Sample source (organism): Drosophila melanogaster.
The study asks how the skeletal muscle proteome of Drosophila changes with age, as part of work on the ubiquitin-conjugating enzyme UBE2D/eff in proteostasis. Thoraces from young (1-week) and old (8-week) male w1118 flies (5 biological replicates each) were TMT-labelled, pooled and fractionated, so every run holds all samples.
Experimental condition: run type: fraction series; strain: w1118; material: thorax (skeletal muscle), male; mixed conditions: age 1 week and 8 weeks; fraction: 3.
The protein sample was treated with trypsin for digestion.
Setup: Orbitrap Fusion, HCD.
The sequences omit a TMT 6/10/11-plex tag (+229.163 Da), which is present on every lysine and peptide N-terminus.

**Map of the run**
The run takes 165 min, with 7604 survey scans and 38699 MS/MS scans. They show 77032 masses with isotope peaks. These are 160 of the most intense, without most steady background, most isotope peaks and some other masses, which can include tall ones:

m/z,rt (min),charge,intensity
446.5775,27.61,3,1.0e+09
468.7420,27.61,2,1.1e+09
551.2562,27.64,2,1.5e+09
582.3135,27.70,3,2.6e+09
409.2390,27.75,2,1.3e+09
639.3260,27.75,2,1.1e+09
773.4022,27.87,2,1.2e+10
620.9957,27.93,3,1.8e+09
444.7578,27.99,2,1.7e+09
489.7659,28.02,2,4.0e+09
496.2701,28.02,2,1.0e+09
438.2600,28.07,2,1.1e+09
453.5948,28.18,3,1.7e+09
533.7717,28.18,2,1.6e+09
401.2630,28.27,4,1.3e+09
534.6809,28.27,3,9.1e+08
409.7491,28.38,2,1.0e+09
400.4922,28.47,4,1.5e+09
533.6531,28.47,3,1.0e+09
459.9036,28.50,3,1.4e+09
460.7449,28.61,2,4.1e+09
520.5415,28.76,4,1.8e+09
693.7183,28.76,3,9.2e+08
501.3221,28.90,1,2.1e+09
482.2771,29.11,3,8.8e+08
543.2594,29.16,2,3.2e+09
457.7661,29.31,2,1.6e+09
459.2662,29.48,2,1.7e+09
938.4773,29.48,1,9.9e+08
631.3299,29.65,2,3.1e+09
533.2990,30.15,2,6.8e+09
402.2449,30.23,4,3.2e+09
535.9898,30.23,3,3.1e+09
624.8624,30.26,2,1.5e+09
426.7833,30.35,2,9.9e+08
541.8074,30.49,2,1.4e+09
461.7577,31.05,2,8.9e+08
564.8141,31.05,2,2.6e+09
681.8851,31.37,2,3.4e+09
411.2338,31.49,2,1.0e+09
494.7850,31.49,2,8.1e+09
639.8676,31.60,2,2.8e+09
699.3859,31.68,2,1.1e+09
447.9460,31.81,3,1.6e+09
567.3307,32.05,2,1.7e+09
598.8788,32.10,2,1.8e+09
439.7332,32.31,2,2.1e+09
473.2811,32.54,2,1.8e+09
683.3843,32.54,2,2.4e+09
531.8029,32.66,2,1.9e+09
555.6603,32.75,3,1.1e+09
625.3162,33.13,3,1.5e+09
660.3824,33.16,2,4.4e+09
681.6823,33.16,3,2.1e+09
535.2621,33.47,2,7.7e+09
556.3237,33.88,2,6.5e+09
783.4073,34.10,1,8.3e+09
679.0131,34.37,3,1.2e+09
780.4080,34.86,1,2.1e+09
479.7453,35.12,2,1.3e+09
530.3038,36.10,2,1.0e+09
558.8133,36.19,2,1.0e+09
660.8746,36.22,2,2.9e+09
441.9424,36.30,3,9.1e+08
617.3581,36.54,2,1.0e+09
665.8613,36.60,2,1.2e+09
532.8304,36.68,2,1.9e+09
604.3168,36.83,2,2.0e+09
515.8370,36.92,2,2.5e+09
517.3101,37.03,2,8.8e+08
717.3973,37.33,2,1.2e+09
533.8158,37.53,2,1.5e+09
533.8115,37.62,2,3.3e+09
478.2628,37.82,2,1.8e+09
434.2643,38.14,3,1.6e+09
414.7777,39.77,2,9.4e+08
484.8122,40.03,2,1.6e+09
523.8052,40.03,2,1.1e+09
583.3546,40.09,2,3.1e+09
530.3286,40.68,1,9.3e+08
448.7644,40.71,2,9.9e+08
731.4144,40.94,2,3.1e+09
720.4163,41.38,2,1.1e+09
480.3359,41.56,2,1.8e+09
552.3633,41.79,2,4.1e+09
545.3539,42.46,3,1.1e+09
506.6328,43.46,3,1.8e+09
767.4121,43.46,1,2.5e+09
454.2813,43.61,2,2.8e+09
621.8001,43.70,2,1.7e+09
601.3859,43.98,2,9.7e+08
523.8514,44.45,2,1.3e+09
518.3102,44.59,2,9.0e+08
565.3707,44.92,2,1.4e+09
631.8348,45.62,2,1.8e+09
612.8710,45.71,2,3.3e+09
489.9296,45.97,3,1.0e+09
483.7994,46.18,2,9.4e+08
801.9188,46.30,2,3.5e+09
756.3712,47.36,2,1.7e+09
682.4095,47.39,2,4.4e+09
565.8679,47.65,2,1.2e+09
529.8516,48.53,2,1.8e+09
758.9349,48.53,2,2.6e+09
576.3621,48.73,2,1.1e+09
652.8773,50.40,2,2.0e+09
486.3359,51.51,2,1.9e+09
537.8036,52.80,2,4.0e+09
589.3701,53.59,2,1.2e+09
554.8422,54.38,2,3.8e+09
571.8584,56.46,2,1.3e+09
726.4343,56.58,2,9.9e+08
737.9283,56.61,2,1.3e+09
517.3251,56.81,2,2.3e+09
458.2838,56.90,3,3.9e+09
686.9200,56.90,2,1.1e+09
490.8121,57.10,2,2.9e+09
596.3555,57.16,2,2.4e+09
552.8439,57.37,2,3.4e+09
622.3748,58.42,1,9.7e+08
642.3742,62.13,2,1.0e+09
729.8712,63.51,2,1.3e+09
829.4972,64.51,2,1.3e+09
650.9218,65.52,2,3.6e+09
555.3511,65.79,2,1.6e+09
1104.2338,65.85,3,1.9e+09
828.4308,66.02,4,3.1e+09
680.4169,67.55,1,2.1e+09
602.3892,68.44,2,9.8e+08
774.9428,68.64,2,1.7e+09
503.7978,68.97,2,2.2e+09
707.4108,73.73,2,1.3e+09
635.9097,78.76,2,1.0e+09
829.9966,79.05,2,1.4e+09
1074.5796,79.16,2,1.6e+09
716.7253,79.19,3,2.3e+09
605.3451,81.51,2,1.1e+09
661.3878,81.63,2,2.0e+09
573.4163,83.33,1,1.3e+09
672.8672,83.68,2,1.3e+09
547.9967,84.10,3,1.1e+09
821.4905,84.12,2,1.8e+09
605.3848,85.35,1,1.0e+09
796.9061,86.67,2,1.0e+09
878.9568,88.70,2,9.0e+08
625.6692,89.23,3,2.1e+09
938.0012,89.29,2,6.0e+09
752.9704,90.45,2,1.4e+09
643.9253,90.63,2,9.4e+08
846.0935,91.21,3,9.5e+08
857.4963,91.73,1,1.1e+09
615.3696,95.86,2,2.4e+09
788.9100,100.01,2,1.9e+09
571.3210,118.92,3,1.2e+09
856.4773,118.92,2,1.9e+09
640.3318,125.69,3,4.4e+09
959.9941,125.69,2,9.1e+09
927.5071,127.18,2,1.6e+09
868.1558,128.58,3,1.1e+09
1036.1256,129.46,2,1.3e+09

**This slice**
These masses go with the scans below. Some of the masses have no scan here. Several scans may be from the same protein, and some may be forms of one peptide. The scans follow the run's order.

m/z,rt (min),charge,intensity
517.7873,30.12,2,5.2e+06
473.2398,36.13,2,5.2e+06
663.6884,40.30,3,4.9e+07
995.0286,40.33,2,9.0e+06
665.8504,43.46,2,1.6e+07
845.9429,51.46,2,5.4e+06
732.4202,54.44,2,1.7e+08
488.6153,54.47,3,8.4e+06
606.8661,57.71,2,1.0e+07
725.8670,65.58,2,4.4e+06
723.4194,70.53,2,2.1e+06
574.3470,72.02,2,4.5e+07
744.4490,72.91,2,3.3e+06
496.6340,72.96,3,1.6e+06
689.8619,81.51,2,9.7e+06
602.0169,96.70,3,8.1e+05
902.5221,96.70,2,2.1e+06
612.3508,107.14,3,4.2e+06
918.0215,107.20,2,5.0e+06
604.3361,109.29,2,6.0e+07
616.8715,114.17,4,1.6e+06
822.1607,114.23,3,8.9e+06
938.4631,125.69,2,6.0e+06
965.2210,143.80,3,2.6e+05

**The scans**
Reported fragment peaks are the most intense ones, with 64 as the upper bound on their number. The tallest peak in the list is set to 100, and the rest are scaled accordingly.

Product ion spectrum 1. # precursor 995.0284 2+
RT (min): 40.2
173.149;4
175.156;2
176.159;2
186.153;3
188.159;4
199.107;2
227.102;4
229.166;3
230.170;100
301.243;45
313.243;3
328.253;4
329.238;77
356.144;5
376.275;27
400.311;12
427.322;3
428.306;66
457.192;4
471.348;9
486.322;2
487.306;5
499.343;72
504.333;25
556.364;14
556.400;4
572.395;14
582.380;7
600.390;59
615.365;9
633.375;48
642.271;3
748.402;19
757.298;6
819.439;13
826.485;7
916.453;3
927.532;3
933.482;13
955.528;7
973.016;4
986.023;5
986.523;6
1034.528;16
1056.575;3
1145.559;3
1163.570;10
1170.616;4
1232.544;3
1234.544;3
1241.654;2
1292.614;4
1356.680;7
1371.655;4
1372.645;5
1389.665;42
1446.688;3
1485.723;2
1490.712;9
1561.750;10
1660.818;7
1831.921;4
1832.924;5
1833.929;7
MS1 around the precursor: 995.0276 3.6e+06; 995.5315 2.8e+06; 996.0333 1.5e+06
Marked peaks: y1 376.275, y2 504.333, y3 633.375, y4 748.402, y5 819.439, y6 933.482, y7 1034.528, y8 1163.570, y9 1292.614, y10 1389.665, y11 1490.712, y12 1561.750, y13 1660.818, b1 329.238, b2 428.306, b3 499.343, b4 600.390, b6 826.485, b7 955.528, b8 1056.575, b9 1170.616, b10 1241.654, b11 1356.680, b12 1485.723, y2-H2O 486.322, y2-NH3 487.306, y3-H2O 615.365, y6-NH3 916.453, y8-H2O 1145.559, y10-H2O 1371.655, y10-NH3 1372.645, b4-H2O 582.380, a1 301.243, a2 400.311, a3 471.348, a4 572.395, a7 927.532, prec-H2O++ 986.023, prec-NH3++ 986.523, int TP 199.107, int PE 227.102, int PEE 356.144, int TPEE 457.192, int PEETNA 642.271, cleaved tag 230.170
Likeliest peptide: VVATPEETNADEQK (99%)

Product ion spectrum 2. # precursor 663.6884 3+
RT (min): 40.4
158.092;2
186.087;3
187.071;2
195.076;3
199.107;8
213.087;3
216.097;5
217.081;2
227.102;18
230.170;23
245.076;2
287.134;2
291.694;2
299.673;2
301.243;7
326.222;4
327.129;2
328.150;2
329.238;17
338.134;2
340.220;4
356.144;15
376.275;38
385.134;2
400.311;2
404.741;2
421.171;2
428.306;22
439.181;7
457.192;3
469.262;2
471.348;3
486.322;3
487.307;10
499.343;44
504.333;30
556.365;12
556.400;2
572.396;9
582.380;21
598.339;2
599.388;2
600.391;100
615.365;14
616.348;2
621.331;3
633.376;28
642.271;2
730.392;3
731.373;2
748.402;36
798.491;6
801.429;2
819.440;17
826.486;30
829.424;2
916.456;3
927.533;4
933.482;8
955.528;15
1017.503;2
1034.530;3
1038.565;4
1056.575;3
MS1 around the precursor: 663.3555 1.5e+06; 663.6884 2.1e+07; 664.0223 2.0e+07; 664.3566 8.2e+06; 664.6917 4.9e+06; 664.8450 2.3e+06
The same neutral mass as scan 1, in a different charge state and at about the same time. The peaks in common include that scan's b8, y1, y2, y3, y4, y5, y6 and y7.
Marked peaks: y1 376.275, y2 504.333, y3 633.376, y4 748.402, y5 819.440, y6 933.482, y7 1034.530, b1 329.238, b2 428.306, b3 499.343, b4 600.391, b6 826.486, b7 955.528, b8 1056.575, y2-H2O 486.322, y2-NH3 487.307, y3-H2O 615.365, y3-NH3 616.348, y4-H2O 730.392, y4-NH3 731.373, y5-H2O 801.429, y6-NH3 916.456, y7-NH3 1017.503, b4-H2O 582.380, b8-H2O 1038.565, a1 301.243, a2 400.311, a3 471.348, a4 572.396, a6 798.491, a7 927.533, int NA-CO 158.092, int NA 186.087, int AD 187.071, int TP 199.107, int TN 216.097, int DE-CO 217.081, int PE 227.102, int DE 245.076, int TNA 287.134, int TPE 328.150, int PEE-H2O 338.134, int PEE 356.144, int TPEE 457.192, int PEETNA 642.271, cleaved tag 230.170
Likeliest peptide: VVATPEETNADEQK (99%)

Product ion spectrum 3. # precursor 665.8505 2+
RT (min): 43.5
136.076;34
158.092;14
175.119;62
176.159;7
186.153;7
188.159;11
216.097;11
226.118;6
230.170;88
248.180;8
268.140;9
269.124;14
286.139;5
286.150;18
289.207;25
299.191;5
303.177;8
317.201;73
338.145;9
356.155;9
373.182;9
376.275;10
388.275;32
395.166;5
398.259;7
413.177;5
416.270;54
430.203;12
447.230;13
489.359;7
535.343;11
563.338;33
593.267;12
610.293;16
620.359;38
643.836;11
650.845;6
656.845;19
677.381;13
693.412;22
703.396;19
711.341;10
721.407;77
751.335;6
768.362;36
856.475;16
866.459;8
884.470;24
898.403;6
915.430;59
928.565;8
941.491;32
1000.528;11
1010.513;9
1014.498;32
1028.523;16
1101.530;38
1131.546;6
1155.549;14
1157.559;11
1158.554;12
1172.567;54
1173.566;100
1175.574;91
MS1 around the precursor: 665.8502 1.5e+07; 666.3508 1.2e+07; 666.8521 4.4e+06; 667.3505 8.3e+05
Marked peaks: y1 175.119, y2 303.177, y4 447.230, y5 610.293, y6 711.341, y7 768.362, y8 915.430, y9 1014.498, b1 317.201, b2 416.270, b3 563.338, b4 620.359, b5 721.407, b6 884.470, b7 941.491, b8 1028.523, y1-NH3 158.092, y2-NH3 286.150, y3-NH3 373.182, y4-NH3 430.203, y5-NH3 593.267, y7-NH3 751.335, y8-NH3 898.403, b2-H2O 398.259, b5-H2O 703.396, b6-H2O 866.459, b8-H2O 1010.513, a1 289.207, a2 388.275, a3 535.343, a5 693.412, a6 856.475, a8 1000.528, prec-H2O++ 656.845, int SQ 216.097, immonium Y 136.076, cleaved tag 230.170
Likeliest peptide: SVFGTYGSQR (99%)

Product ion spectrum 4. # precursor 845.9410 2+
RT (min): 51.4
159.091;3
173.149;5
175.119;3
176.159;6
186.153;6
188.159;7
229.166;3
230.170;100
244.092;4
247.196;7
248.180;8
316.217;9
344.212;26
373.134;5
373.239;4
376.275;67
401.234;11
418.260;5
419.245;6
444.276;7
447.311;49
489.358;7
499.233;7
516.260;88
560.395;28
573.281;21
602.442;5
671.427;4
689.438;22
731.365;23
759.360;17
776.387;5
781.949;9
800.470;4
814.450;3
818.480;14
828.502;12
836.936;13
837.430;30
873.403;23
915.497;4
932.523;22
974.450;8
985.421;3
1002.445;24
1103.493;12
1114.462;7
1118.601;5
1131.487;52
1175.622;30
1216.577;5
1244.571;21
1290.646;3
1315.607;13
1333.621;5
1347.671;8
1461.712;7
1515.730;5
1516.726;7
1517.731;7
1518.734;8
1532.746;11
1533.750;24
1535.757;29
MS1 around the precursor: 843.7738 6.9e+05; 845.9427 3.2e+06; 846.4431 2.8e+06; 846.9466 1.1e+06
Marked peaks: y1 376.275, y2 447.311, y3 560.395, y4 689.438, y5 818.480, y6 932.523, y7 1118.601, y8 1175.622, y9 1290.646, y10 1347.671, b1 344.212, b2 401.234, b3 516.260, b4 573.281, b5 759.360, b6 873.403, b7 1002.445, b8 1131.487, b9 1244.571, b10 1315.607, y4-H2O 671.427, y5-H2O 800.470, y6-NH3 915.497, b3-NH3 499.233, b7-NH3 985.421, b8-NH3 1114.462, a1 316.217, a2 373.239, a5 731.365, a7 974.450, a8 1103.493, a9 1216.577, prec-H2O++ 836.936, prec-NH3++ 837.430, int NE 244.092, int NEE 373.134, immonium W 159.091, cleaved tag 230.170
Likeliest peptide: NGDGWNEEIAK (99%)

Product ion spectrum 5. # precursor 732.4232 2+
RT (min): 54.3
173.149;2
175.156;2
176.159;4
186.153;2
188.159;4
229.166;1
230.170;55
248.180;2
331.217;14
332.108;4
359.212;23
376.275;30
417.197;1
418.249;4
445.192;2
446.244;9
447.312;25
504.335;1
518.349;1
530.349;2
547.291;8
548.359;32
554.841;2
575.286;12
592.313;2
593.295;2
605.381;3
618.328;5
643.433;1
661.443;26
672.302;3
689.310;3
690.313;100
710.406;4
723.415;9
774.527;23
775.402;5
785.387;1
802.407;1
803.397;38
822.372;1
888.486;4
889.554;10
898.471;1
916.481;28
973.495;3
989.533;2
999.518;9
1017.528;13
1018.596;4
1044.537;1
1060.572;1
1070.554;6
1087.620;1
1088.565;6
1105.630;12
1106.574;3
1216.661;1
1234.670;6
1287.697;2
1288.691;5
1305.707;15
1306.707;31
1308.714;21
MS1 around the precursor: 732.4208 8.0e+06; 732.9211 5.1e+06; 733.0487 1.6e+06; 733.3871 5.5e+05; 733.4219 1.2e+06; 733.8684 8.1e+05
Marked peaks: y1 376.275, y2 447.312, y3 548.359, y4 661.443, y5 774.527, y6 889.554, y7 1018.596, y8 1105.630, b1 359.212, b2 446.244, b3 575.286, b4 690.313, b5 803.397, b6 916.481, b7 1017.528, b8 1088.565, y3-H2O 530.349, y4-H2O 643.433, y8-H2O 1087.620, b4-H2O 672.302, b5-H2O 785.387, b6-H2O 898.471, b7-H2O 999.518, b8-H2O 1070.554, a1 331.217, a2 418.249, a3 547.291, a5 775.402, a6 888.486, a7 989.533, a8 1060.572, prec-H2O++ 723.415, int SED 332.108, int SEDI 445.192, cleaved tag 230.170
Likeliest peptide: ESEDILTAK (99%)

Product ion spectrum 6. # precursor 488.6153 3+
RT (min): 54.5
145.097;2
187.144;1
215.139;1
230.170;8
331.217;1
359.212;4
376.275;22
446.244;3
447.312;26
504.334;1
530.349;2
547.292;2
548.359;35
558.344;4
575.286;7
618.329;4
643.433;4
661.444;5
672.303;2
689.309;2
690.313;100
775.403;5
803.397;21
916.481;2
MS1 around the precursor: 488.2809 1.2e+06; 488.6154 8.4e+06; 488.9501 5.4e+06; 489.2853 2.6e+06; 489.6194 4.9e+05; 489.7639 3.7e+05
Same neutral mass as scan 5, at another charge and at about the same time. The peaks in common include that scan's b3, b4, b5, b6, y1, y2, y3 and y4.
Marked peaks: y1 376.275, y2 447.312, y3 548.359, y4 661.444, b1 359.212, b2 446.244, b3 575.286, b4 690.313, b5 803.397, b6 916.481, y3-H2O 530.349, y4-H2O 643.433, b4-H2O 672.303, a1 331.217, a3 547.292, a5 775.403, int LT-CO 187.144, int LT 215.139, cleaved tag 230.170
Likeliest peptide: ESEDILTAK (99%)

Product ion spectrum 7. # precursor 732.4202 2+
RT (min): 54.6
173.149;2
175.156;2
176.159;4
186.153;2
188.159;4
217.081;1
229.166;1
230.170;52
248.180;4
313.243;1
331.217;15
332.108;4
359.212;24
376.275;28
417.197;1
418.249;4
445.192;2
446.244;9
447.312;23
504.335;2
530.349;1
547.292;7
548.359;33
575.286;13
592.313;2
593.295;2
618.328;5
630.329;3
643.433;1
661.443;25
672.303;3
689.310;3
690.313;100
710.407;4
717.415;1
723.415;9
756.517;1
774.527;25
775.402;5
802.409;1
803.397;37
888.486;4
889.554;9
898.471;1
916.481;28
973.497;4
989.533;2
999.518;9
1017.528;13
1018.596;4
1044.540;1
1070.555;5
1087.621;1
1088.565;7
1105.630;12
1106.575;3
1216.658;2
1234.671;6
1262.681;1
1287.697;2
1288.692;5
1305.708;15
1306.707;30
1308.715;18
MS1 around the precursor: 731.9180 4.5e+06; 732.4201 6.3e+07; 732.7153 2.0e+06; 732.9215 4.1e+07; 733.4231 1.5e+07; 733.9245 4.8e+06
The same neutral mass as scan 6, at another charge and at about the same time. The peaks in common include that scan's b3, b4, b5, b6, y1, y2, y3 and y4.
Marked peaks: y1 376.275, y2 447.312, y3 548.359, y4 661.443, y5 774.527, y6 889.554, y7 1018.596, y8 1105.630, b1 359.212, b2 446.244, b3 575.286, b4 690.313, b5 803.397, b6 916.481, b7 1017.528, b8 1088.565, y3-H2O 530.349, y4-H2O 643.433, y5-H2O 756.517, y8-H2O 1087.621, b4-H2O 672.303, b6-H2O 898.471, b7-H2O 999.518, b8-H2O 1070.555, a1 331.217, a2 418.249, a3 547.292, a5 775.402, a6 888.486, a7 989.533, prec-H2O++ 723.415, int SE 217.081, int SED 332.108, int SEDI 445.192, cleaved tag 230.170
Likeliest peptide: ESEDILTAK (99%)

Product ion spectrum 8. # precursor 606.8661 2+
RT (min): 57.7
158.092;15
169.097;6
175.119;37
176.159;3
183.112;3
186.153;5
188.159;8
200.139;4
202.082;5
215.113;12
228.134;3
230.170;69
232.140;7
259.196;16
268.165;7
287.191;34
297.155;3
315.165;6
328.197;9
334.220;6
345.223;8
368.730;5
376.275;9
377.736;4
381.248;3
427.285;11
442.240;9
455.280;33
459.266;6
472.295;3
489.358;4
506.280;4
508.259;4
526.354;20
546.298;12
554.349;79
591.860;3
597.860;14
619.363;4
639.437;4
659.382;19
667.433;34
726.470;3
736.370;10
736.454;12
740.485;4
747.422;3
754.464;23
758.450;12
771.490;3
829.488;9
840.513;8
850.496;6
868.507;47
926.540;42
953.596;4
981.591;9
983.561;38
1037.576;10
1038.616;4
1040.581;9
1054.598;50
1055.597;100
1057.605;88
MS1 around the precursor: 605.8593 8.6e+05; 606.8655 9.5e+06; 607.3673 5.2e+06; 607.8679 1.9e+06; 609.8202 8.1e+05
Marked peaks: y1 175.119, y2 232.140, y3 345.223, y4 459.266, y5 546.298, y6 659.382, y7 758.450, y8 829.488, y9 926.540, b1 287.191, b3 455.280, b4 554.349, b5 667.433, b6 754.464, b7 868.507, b8 981.591, b9 1038.616, y1-NH3 158.092, y2-NH3 215.113, y3-NH3 328.197, y4-NH3 442.240, b6-H2O 736.454, b7-H2O 850.496, a1 259.196, a3 427.285, a4 526.354, a5 639.437, a6 726.470, a7 840.513, a8 953.596, prec-H2O++ 597.860, int PA 169.097, int NL-CO 200.139, int SN 202.082, int NL 228.134, int PAV 268.165, int LSN-H2O 297.155, int LSN 315.165, int PAVL 381.248, cleaved tag 230.170
Likeliest peptide: GPAVLSNLGR (99%)

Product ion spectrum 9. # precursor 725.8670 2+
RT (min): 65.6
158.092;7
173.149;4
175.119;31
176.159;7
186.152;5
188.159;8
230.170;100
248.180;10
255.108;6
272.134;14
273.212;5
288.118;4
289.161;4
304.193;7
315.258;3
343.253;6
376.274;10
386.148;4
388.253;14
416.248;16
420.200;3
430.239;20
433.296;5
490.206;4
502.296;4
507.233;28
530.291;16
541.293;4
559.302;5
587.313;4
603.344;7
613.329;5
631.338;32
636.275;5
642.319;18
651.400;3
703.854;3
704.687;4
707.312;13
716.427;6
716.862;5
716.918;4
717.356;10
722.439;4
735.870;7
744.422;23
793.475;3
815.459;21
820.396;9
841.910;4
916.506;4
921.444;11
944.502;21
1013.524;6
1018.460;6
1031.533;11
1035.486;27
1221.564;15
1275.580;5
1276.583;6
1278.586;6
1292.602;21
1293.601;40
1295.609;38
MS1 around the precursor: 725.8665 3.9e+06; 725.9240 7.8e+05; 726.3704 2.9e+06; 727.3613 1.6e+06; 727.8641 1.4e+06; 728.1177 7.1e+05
Marked peaks: y1 175.119, y2 289.161, y3 420.200, y4 507.233, y5 636.275, y6 707.312, y7 820.396, y8 921.444, y9 1035.486, b1 416.248, b2 530.291, b3 631.338, b4 744.422, b5 815.459, b6 944.502, b7 1031.533, y1-NH3 158.092, y2-NH3 272.134, y4-NH3 490.206, y9-NH3 1018.460, b3-H2O 613.329, b7-H2O 1013.524, a1 388.253, a2 502.296, a3 603.344, a4 716.427, a6 916.506, prec-H2O++ 716.862, prec-NH3++ 717.356, int AES 288.118, cleaved tag 230.170
Likeliest peptide: WNTIAESMNR (99%)

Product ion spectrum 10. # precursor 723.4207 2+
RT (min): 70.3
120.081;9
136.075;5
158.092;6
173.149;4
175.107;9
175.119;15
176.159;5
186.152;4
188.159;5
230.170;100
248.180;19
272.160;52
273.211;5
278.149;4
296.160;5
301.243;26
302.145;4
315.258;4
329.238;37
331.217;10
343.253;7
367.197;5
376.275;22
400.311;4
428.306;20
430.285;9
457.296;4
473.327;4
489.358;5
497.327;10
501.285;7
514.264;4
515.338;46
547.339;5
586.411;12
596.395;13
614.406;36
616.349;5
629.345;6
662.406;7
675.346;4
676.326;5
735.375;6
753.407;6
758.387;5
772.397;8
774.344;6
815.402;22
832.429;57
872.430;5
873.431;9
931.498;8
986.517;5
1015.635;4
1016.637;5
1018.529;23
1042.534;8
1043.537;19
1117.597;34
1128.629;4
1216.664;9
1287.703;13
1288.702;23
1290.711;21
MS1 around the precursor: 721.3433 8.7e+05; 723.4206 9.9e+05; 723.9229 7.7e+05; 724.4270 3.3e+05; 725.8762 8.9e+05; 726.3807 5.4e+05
Marked peaks: y1 175.119, y7 735.375, y8 832.429, y9 931.498, y10 1018.529, y11 1117.597, b1 329.238, b2 428.306, b3 515.338, b4 614.406, y1-NH3 158.092, y3-NH3 302.145, y8-NH3 815.402, b3-H2O 497.327, b4-H2O 596.395, a1 301.243, a2 400.311, a4 586.411, int PPT-H2O 278.149, int PPT 296.160, int PPTA 367.197, int PPTAF 514.264, immonium F 120.081, cleaved tag 230.170
Likeliest peptide: VVSVPPTAFSGR (95%)

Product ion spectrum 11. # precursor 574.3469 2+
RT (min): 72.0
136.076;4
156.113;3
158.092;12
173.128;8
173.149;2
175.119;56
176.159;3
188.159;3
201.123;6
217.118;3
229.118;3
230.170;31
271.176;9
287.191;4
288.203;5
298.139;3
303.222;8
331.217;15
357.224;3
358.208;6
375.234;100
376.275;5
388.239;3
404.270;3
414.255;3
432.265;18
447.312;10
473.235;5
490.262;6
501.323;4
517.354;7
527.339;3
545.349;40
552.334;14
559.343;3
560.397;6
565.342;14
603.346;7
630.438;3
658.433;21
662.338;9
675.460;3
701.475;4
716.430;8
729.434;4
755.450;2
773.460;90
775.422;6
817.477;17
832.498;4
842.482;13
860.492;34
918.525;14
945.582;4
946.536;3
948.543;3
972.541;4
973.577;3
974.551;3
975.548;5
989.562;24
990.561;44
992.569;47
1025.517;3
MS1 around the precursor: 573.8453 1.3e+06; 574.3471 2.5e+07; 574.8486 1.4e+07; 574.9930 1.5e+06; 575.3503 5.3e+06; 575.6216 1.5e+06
Marked peaks: y1 175.119, y2 288.203, y3 375.234, y4 490.262, y5 603.346, y6 716.430, y7 817.477, b1 331.217, b2 432.265, b3 545.349, b4 658.433, b5 773.460, b6 860.492, b7 973.577, y1-NH3 158.092, y2-NH3 271.176, y3-H2O 357.224, y3-NH3 358.208, y4-NH3 473.235, b2-H2O 414.255, b3-H2O 527.339, b5-H2O 755.450, b6-H2O 842.482, a1 303.222, a2 404.270, a3 517.354, a4 630.438, a6 832.498, a7 945.582, prec-H2O++ 565.342, int SL-CO 173.128, int SL 201.123, int LD 229.118, cleaved tag 230.170
Likeliest peptide: TTLLDSLR (99%)
Probably co-isolated: MATELYSHLAK (3+, m/z 574.66): y1 376.275, y2 447.312, y3 560.397, b4 662.338, b5 775.422, b7 1025.517

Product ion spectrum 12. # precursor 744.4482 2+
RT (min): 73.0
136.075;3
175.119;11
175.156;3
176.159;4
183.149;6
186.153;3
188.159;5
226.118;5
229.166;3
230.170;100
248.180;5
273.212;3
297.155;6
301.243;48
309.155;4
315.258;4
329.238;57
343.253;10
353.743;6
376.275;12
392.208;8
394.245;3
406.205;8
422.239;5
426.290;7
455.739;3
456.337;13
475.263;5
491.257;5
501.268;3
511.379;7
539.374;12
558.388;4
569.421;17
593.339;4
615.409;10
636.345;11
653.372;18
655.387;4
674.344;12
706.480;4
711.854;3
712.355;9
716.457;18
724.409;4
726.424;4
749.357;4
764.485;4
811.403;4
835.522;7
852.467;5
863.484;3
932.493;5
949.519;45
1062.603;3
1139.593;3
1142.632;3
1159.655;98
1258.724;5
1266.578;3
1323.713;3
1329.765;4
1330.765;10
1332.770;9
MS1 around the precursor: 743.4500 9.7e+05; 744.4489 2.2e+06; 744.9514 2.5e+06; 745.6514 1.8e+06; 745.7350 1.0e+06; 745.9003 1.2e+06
Marked peaks: y1 175.119, y7 653.372, y8 724.409, y10 852.467, y11 949.519, y11++ 475.263, y12 1062.603, y13 1159.655, b1 329.238, b2 426.290, b3 539.374, b6 764.485, b7 835.522, y7-NH3 636.345, y11-NH3 932.493, y13-NH3 1142.632, a1 301.243, a3 511.379, int PGA 226.118, int PGAA 297.155, int PGPG 309.155, int PGPGI 422.239, cleaved tag 230.170
Likeliest peptide: VPIPGAAPGPGIGR (99%)

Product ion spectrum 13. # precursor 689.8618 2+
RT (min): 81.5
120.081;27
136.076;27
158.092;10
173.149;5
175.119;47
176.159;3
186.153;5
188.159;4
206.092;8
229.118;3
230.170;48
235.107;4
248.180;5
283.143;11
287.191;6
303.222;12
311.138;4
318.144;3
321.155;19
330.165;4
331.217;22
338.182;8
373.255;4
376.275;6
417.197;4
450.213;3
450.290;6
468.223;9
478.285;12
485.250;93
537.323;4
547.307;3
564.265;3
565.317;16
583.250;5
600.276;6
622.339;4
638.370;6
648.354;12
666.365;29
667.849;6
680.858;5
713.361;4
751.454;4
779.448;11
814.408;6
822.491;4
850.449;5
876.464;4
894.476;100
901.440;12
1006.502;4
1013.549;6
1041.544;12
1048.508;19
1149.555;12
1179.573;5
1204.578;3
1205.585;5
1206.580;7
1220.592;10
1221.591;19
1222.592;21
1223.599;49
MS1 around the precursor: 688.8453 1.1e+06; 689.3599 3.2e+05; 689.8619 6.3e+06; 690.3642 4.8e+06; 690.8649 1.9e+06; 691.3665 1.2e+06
Marked peaks: y1 175.119, y2 338.182, y3 485.250, y4 600.276, y5 713.361, y6 814.408, y7 901.440, y8 1048.508, b1 331.217, b2 478.285, b3 565.317, b4 666.365, b5 779.448, b6 894.476, b7 1041.544, y1-NH3 158.092, y2-NH3 321.155, y3-NH3 468.223, y4-NH3 583.250, b3-H2O 547.307, b4-H2O 648.354, b6-H2O 876.464, a1 303.222, a2 450.290, a3 537.323, a4 638.370, a5 751.454, a7 1013.549, prec-H2O++ 680.858, int LD 229.118, int FS 235.107, int FY-CO 283.143, int FY 311.138, int TLD 330.165, int STLD 417.197, immonium F 120.081, immonium Y 136.076, cleaved tag 230.170
Likeliest peptide: TFSTLDFYR (99%)

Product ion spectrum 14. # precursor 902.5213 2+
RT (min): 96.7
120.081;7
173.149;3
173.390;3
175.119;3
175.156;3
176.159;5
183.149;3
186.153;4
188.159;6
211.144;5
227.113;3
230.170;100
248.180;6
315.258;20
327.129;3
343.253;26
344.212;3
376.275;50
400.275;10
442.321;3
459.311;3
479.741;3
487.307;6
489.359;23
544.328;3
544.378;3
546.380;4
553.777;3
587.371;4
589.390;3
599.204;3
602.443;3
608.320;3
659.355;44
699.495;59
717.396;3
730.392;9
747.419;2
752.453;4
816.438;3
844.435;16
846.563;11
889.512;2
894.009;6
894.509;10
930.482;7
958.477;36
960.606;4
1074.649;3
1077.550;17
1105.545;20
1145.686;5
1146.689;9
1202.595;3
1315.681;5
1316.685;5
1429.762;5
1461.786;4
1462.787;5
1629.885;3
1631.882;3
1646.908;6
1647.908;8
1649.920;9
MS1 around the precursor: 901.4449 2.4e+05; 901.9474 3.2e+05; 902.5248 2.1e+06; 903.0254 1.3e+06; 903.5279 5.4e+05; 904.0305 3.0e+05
Marked peaks: y1 376.275, y2 489.359, y3 602.443, y4 699.495, y5 846.563, y6 960.606, y7 1074.649, y8 1145.686, y12 1461.786, b1 343.253, b2 400.275, b3 487.307, b4 544.328, b5 659.355, b6 730.392, b7 844.435, b8 958.477, b9 1105.545, b10 1202.595, b11 1315.681, a1 315.258, a3 459.311, a7 816.438, a8 930.482, a9 1077.550, prec-NH3++ 894.009, int PL-CO 183.149, int PL 211.144, immonium F 120.081, cleaved tag 230.170, prec-NH3++ M+1 894.509, b11 M+1 1316.685, y12 M+1 1462.787
Likeliest peptide: IGSGDANNFPLLK (99%)

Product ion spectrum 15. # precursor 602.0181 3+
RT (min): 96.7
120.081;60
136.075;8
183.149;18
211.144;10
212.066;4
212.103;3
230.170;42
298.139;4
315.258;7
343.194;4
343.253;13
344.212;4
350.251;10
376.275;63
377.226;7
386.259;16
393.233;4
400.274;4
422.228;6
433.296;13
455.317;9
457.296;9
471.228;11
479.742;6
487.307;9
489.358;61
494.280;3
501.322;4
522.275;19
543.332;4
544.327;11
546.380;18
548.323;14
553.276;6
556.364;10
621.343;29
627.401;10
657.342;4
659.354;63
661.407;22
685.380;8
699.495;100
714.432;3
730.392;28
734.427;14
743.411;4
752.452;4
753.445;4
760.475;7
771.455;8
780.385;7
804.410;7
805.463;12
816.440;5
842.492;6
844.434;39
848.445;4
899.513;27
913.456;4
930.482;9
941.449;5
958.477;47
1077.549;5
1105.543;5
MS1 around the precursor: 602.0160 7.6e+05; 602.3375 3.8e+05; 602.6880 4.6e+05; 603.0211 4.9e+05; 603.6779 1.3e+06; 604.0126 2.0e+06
The same neutral mass as scan 14, at another charge and at about the same time. Recurring here: that scan's b5, b6, b7, b8, b9, y1, y2 and y4.
Marked peaks: y1 376.275, y2 489.358, y4 699.495, y4++ 350.251, b1 343.253, b2 400.274, b3 487.307, b4 544.327, b5 659.354, b6 730.392, b7 844.434, b8 958.477, b9 1105.543, b8-NH3 941.449, a1 315.258, a7 816.440, a8 930.482, a9 1077.549, int PL-CO 183.149, int PL 211.144, immonium F 120.081, cleaved tag 230.170
Likeliest peptide: IGSGDANNFPLLK (99%)

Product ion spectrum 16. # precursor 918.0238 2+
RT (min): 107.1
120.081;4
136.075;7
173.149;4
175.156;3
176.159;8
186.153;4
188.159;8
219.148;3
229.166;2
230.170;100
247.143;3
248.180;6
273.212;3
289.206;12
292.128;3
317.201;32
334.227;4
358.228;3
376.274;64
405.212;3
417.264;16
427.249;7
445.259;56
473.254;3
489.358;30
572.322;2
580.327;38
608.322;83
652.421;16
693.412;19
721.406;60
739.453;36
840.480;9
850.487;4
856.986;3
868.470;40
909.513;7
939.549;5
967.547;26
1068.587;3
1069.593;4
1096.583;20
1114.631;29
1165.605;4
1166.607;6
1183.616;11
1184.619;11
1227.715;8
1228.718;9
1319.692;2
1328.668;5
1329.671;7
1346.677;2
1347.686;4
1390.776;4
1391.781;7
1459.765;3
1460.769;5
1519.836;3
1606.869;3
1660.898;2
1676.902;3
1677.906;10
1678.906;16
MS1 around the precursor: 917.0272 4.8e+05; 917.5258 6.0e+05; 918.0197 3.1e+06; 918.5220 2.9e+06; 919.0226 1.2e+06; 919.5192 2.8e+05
Marked peaks: y1 376.274, y2 489.358, y3 652.421, y4 739.453, y7 1114.631, y8 1227.715, y9 1390.776, b1 317.201, b2 445.259, b3 608.322, b4 721.406, b5 868.470, b6 967.547, b7 1096.583, b8 1183.616, b9 1346.677, b10 1459.765, y5-H2O 850.487, b2-H2O 427.249, b8-H2O 1165.605, b9-H2O 1328.668, a1 289.206, a2 417.264, a3 580.327, a4 693.412, a5 840.480, a6 939.549, a7 1068.587, prec-NH3++ 909.513, int FV-CO 219.148, int FV 247.143, int QY 292.128, int QYI 405.212, immonium F 120.081, immonium Y 136.075, cleaved tag 230.170, b8-H2O M+1 1166.607, b8 M+1 1184.619, y8 M+1 1228.718, b9-H2O M+1 1329.671, y9 M+1 1391.781, b10 M+1 1460.769
Likeliest peptide: SQYIFVESYLK (99%)

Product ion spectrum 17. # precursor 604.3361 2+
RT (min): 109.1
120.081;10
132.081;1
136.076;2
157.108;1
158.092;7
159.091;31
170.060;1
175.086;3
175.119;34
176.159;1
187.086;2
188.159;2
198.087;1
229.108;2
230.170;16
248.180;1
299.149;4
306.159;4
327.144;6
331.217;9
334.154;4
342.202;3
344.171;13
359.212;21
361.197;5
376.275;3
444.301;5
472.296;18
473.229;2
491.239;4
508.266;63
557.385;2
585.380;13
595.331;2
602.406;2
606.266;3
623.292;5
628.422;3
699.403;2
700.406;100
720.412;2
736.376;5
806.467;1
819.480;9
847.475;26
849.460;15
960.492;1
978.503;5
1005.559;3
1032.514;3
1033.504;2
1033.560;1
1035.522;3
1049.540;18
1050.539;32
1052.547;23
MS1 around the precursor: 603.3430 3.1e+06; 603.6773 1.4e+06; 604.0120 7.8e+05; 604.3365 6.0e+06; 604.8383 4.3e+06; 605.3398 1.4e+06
Marked peaks: y1 175.119, y2 361.197, y3 508.266, y4 623.292, y5 736.376, y6 849.460, b1 359.212, b2 472.296, b3 585.380, b4 700.406, b5 847.475, b6 1033.560, y1-H2O 157.108, y1-NH3 158.092, y2-NH3 344.171, y3-NH3 491.239, y4-NH3 606.266, a1 331.217, a2 444.301, a3 557.385, a5 819.480, a6 1005.559, prec-H2O++ 595.331, int FW-CO 306.159, int FW 334.154, int LLD 342.202, immonium F 120.081, immonium W 159.091, cleaved tag 230.170
Likeliest peptide: ELLDFWR (99%)

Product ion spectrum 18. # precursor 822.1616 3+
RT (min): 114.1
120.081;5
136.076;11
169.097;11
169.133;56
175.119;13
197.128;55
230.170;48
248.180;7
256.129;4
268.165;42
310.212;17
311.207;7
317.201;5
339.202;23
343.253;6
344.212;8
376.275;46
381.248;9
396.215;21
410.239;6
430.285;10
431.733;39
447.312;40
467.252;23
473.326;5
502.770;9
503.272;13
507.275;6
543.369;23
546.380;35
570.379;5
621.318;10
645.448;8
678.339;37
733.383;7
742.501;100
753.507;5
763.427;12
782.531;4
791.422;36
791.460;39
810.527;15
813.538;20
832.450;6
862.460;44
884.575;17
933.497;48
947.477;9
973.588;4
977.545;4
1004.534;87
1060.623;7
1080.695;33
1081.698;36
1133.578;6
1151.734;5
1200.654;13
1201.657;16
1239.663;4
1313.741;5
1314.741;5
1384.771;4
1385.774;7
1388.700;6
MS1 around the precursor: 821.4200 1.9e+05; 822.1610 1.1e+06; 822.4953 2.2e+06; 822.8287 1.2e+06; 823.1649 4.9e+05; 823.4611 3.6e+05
Marked peaks: y1 376.275, y2 447.312, y3 546.380, y4 645.448, y5 742.501, y6 813.538, y7 884.575, y9 1080.695, y10 1151.734, b1 344.212, b2 507.275, b3 621.318, b4 678.339, b5 791.422, b6 862.460, b7 933.497, b8 1004.534, b10 1200.654, b11 1313.741, b12 1384.771, y2-NH3 430.285, a5 763.427, int AP 169.097, int PV-CO 169.133, int PV 197.128, int APV 268.165, int PVI 310.212, int AAPV 339.202, int APVI 381.248, immonium Y 136.076, cleaved tag 230.170, y9 M+1 1081.698, b10 M+1 1201.657, b11 M+1 1314.741, b12 M+1 1385.774
Likeliest peptide: NYNGIAAAPVIAPVAAPVVAK (99%)

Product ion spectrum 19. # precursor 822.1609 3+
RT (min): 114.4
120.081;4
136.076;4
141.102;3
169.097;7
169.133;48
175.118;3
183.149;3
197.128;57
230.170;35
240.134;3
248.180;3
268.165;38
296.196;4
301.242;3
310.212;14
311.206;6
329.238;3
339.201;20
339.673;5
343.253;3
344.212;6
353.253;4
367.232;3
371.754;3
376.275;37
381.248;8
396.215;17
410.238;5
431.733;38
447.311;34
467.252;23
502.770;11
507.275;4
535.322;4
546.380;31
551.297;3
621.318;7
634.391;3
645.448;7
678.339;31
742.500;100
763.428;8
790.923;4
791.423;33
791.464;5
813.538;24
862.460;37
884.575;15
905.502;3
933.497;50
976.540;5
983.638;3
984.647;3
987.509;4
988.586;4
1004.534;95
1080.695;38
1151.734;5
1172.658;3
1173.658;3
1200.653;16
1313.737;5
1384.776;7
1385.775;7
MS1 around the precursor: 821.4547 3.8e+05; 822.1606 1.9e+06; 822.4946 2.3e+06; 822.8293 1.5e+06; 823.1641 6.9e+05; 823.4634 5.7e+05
Same precursor as scan 18 and at about the same time. Shared peaks include that scan's y2, y3, y4, y5, y6, y7, y9 and y10.
Marked peaks: y1 376.275, y2 447.311, y3 546.380, y4 645.448, y5 742.500, y5++ 371.754, y6 813.538, y7 884.575, y8 983.638, y9 1080.695, y10 1151.734, b1 344.212, b2 507.275, b3 621.318, b4 678.339, b5 791.423, b6 862.460, b7 933.497, b8 1004.534, b10 1200.653, b11 1313.737, b12 1384.776, b8-NH3 987.509, a5 763.428, a7 905.502, a8 976.540, a10 1172.658, int AP-CO 141.102, int AP 169.097, int PV-CO 169.133, int PV 197.128, int AAP 240.134, int APV 268.165, int PVV 296.196, int PVI 310.212, int AAPV 339.201, int APVV 367.232, int APVI 381.248, int PVAAPV 535.322, immonium Y 136.076, cleaved tag 230.170, y8 M+1 984.647, a10 M+1 1173.658, b12 M+1 1385.775
Likeliest peptide: NYNGIAAAPVIAPVAAPVVAK (99%)

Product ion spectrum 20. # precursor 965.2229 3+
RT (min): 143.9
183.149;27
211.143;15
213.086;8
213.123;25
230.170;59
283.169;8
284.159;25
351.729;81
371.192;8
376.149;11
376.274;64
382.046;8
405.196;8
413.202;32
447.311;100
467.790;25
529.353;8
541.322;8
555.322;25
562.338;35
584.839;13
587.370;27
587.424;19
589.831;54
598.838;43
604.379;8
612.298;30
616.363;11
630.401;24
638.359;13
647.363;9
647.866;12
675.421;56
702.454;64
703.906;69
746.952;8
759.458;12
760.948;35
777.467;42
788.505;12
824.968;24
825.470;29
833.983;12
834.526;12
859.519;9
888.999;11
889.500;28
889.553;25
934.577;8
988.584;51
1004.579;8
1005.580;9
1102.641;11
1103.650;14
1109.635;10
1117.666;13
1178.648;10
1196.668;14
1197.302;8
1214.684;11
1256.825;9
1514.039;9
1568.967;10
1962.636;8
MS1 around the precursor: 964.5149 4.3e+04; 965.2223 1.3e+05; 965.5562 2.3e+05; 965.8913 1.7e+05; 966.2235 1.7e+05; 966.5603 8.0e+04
Marked peaks: y1 376.274, y2 447.311, y3 562.338, y4 675.421, y5 788.505, y6 889.553, y7 1004.579, y8 1117.666, b1 587.424, b2 702.454, b2++ 351.729, b5 1109.635, b5++ 555.322, b6 1196.668, b6++ 598.838, b7++ 647.363, b8++ 703.906, b10++ 824.968, b11++ 888.999, b6-H2O 1178.648, b6-H2O++ 589.831, b7-H2O++ 638.359, int PI-CO 183.149, int PI 211.143, int DP 213.086, int LEQ 371.192, int DPY 376.149, cleaved tag 230.170, b7++ M+1 647.866, b10++ M+1 825.470, y7 M+1 1005.580
Likeliest peptide: KDPYFSPILEQLDTILDAK (99%)

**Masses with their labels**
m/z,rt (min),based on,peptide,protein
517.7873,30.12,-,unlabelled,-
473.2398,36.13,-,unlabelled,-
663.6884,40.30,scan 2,VVATPEETNADEQK,mIF2
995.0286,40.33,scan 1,VVATPEETNADEQK,mIF2
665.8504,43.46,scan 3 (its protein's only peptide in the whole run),SVFGTYGSQR,CG30291 (rests on one peptide)
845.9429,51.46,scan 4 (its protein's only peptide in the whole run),NGDGWNEEIAK,LD19544p (Q9VIL2) (rests on one peptide)
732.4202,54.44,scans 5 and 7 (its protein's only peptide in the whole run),ESEDILTAK,wdp (rests on one peptide)
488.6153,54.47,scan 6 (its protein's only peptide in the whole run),ESEDILTAK,wdp (rests on one peptide)
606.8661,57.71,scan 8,GPAVLSNLGR,UQCR-14
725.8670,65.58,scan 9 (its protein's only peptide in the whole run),WNTIAESMNR,GH07340p (Q9VWL4) (rests on one peptide)
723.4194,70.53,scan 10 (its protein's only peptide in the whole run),VVSVPPTAFSGR,yellow-e (rests on one peptide)
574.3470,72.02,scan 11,TTLLDSLR,mIF2
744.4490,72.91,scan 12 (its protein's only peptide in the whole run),VPIPGAAPGPGIGR,SmB (rests on one peptide)
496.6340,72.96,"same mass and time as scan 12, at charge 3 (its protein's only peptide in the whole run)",VPIPGAAPGPGIGR,SmB (rests on one peptide)
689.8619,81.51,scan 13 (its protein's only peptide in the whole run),TFSTLDFYR,mRpL38 (rests on one peptide)
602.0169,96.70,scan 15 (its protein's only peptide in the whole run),IGSGDANNFPLLK,Nans (rests on one peptide)
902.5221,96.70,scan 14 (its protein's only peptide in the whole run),IGSGDANNFPLLK,Nans (rests on one peptide)
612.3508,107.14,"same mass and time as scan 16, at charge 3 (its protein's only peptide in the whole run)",SQYIFVESYLK,Ugt35C1 (rests on one peptide)
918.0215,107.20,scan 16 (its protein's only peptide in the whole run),SQYIFVESYLK,Ugt35C1 (rests on one peptide)
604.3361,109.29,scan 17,ELLDFWR,EndoGI
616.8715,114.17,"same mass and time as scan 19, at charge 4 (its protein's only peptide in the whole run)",NYNGIAAAPVIAPVAAPVVAK,GEO07833p1 (Q9VVZ7) (rests on one peptide)
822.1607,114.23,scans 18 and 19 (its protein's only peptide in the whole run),NYNGIAAAPVIAPVAAPVVAK,GEO07833p1 (Q9VVZ7) (rests on one peptide)
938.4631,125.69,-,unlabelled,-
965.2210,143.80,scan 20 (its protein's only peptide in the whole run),KDPYFSPILEQLDTILDAK,Adsl (rests on one peptide)

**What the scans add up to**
- Scans 1, 2 and 11: 2 peptides of RE37995p (mIF2, Q8MS23). These scans cover residues 130-143 and 176-183 of its 696 residues.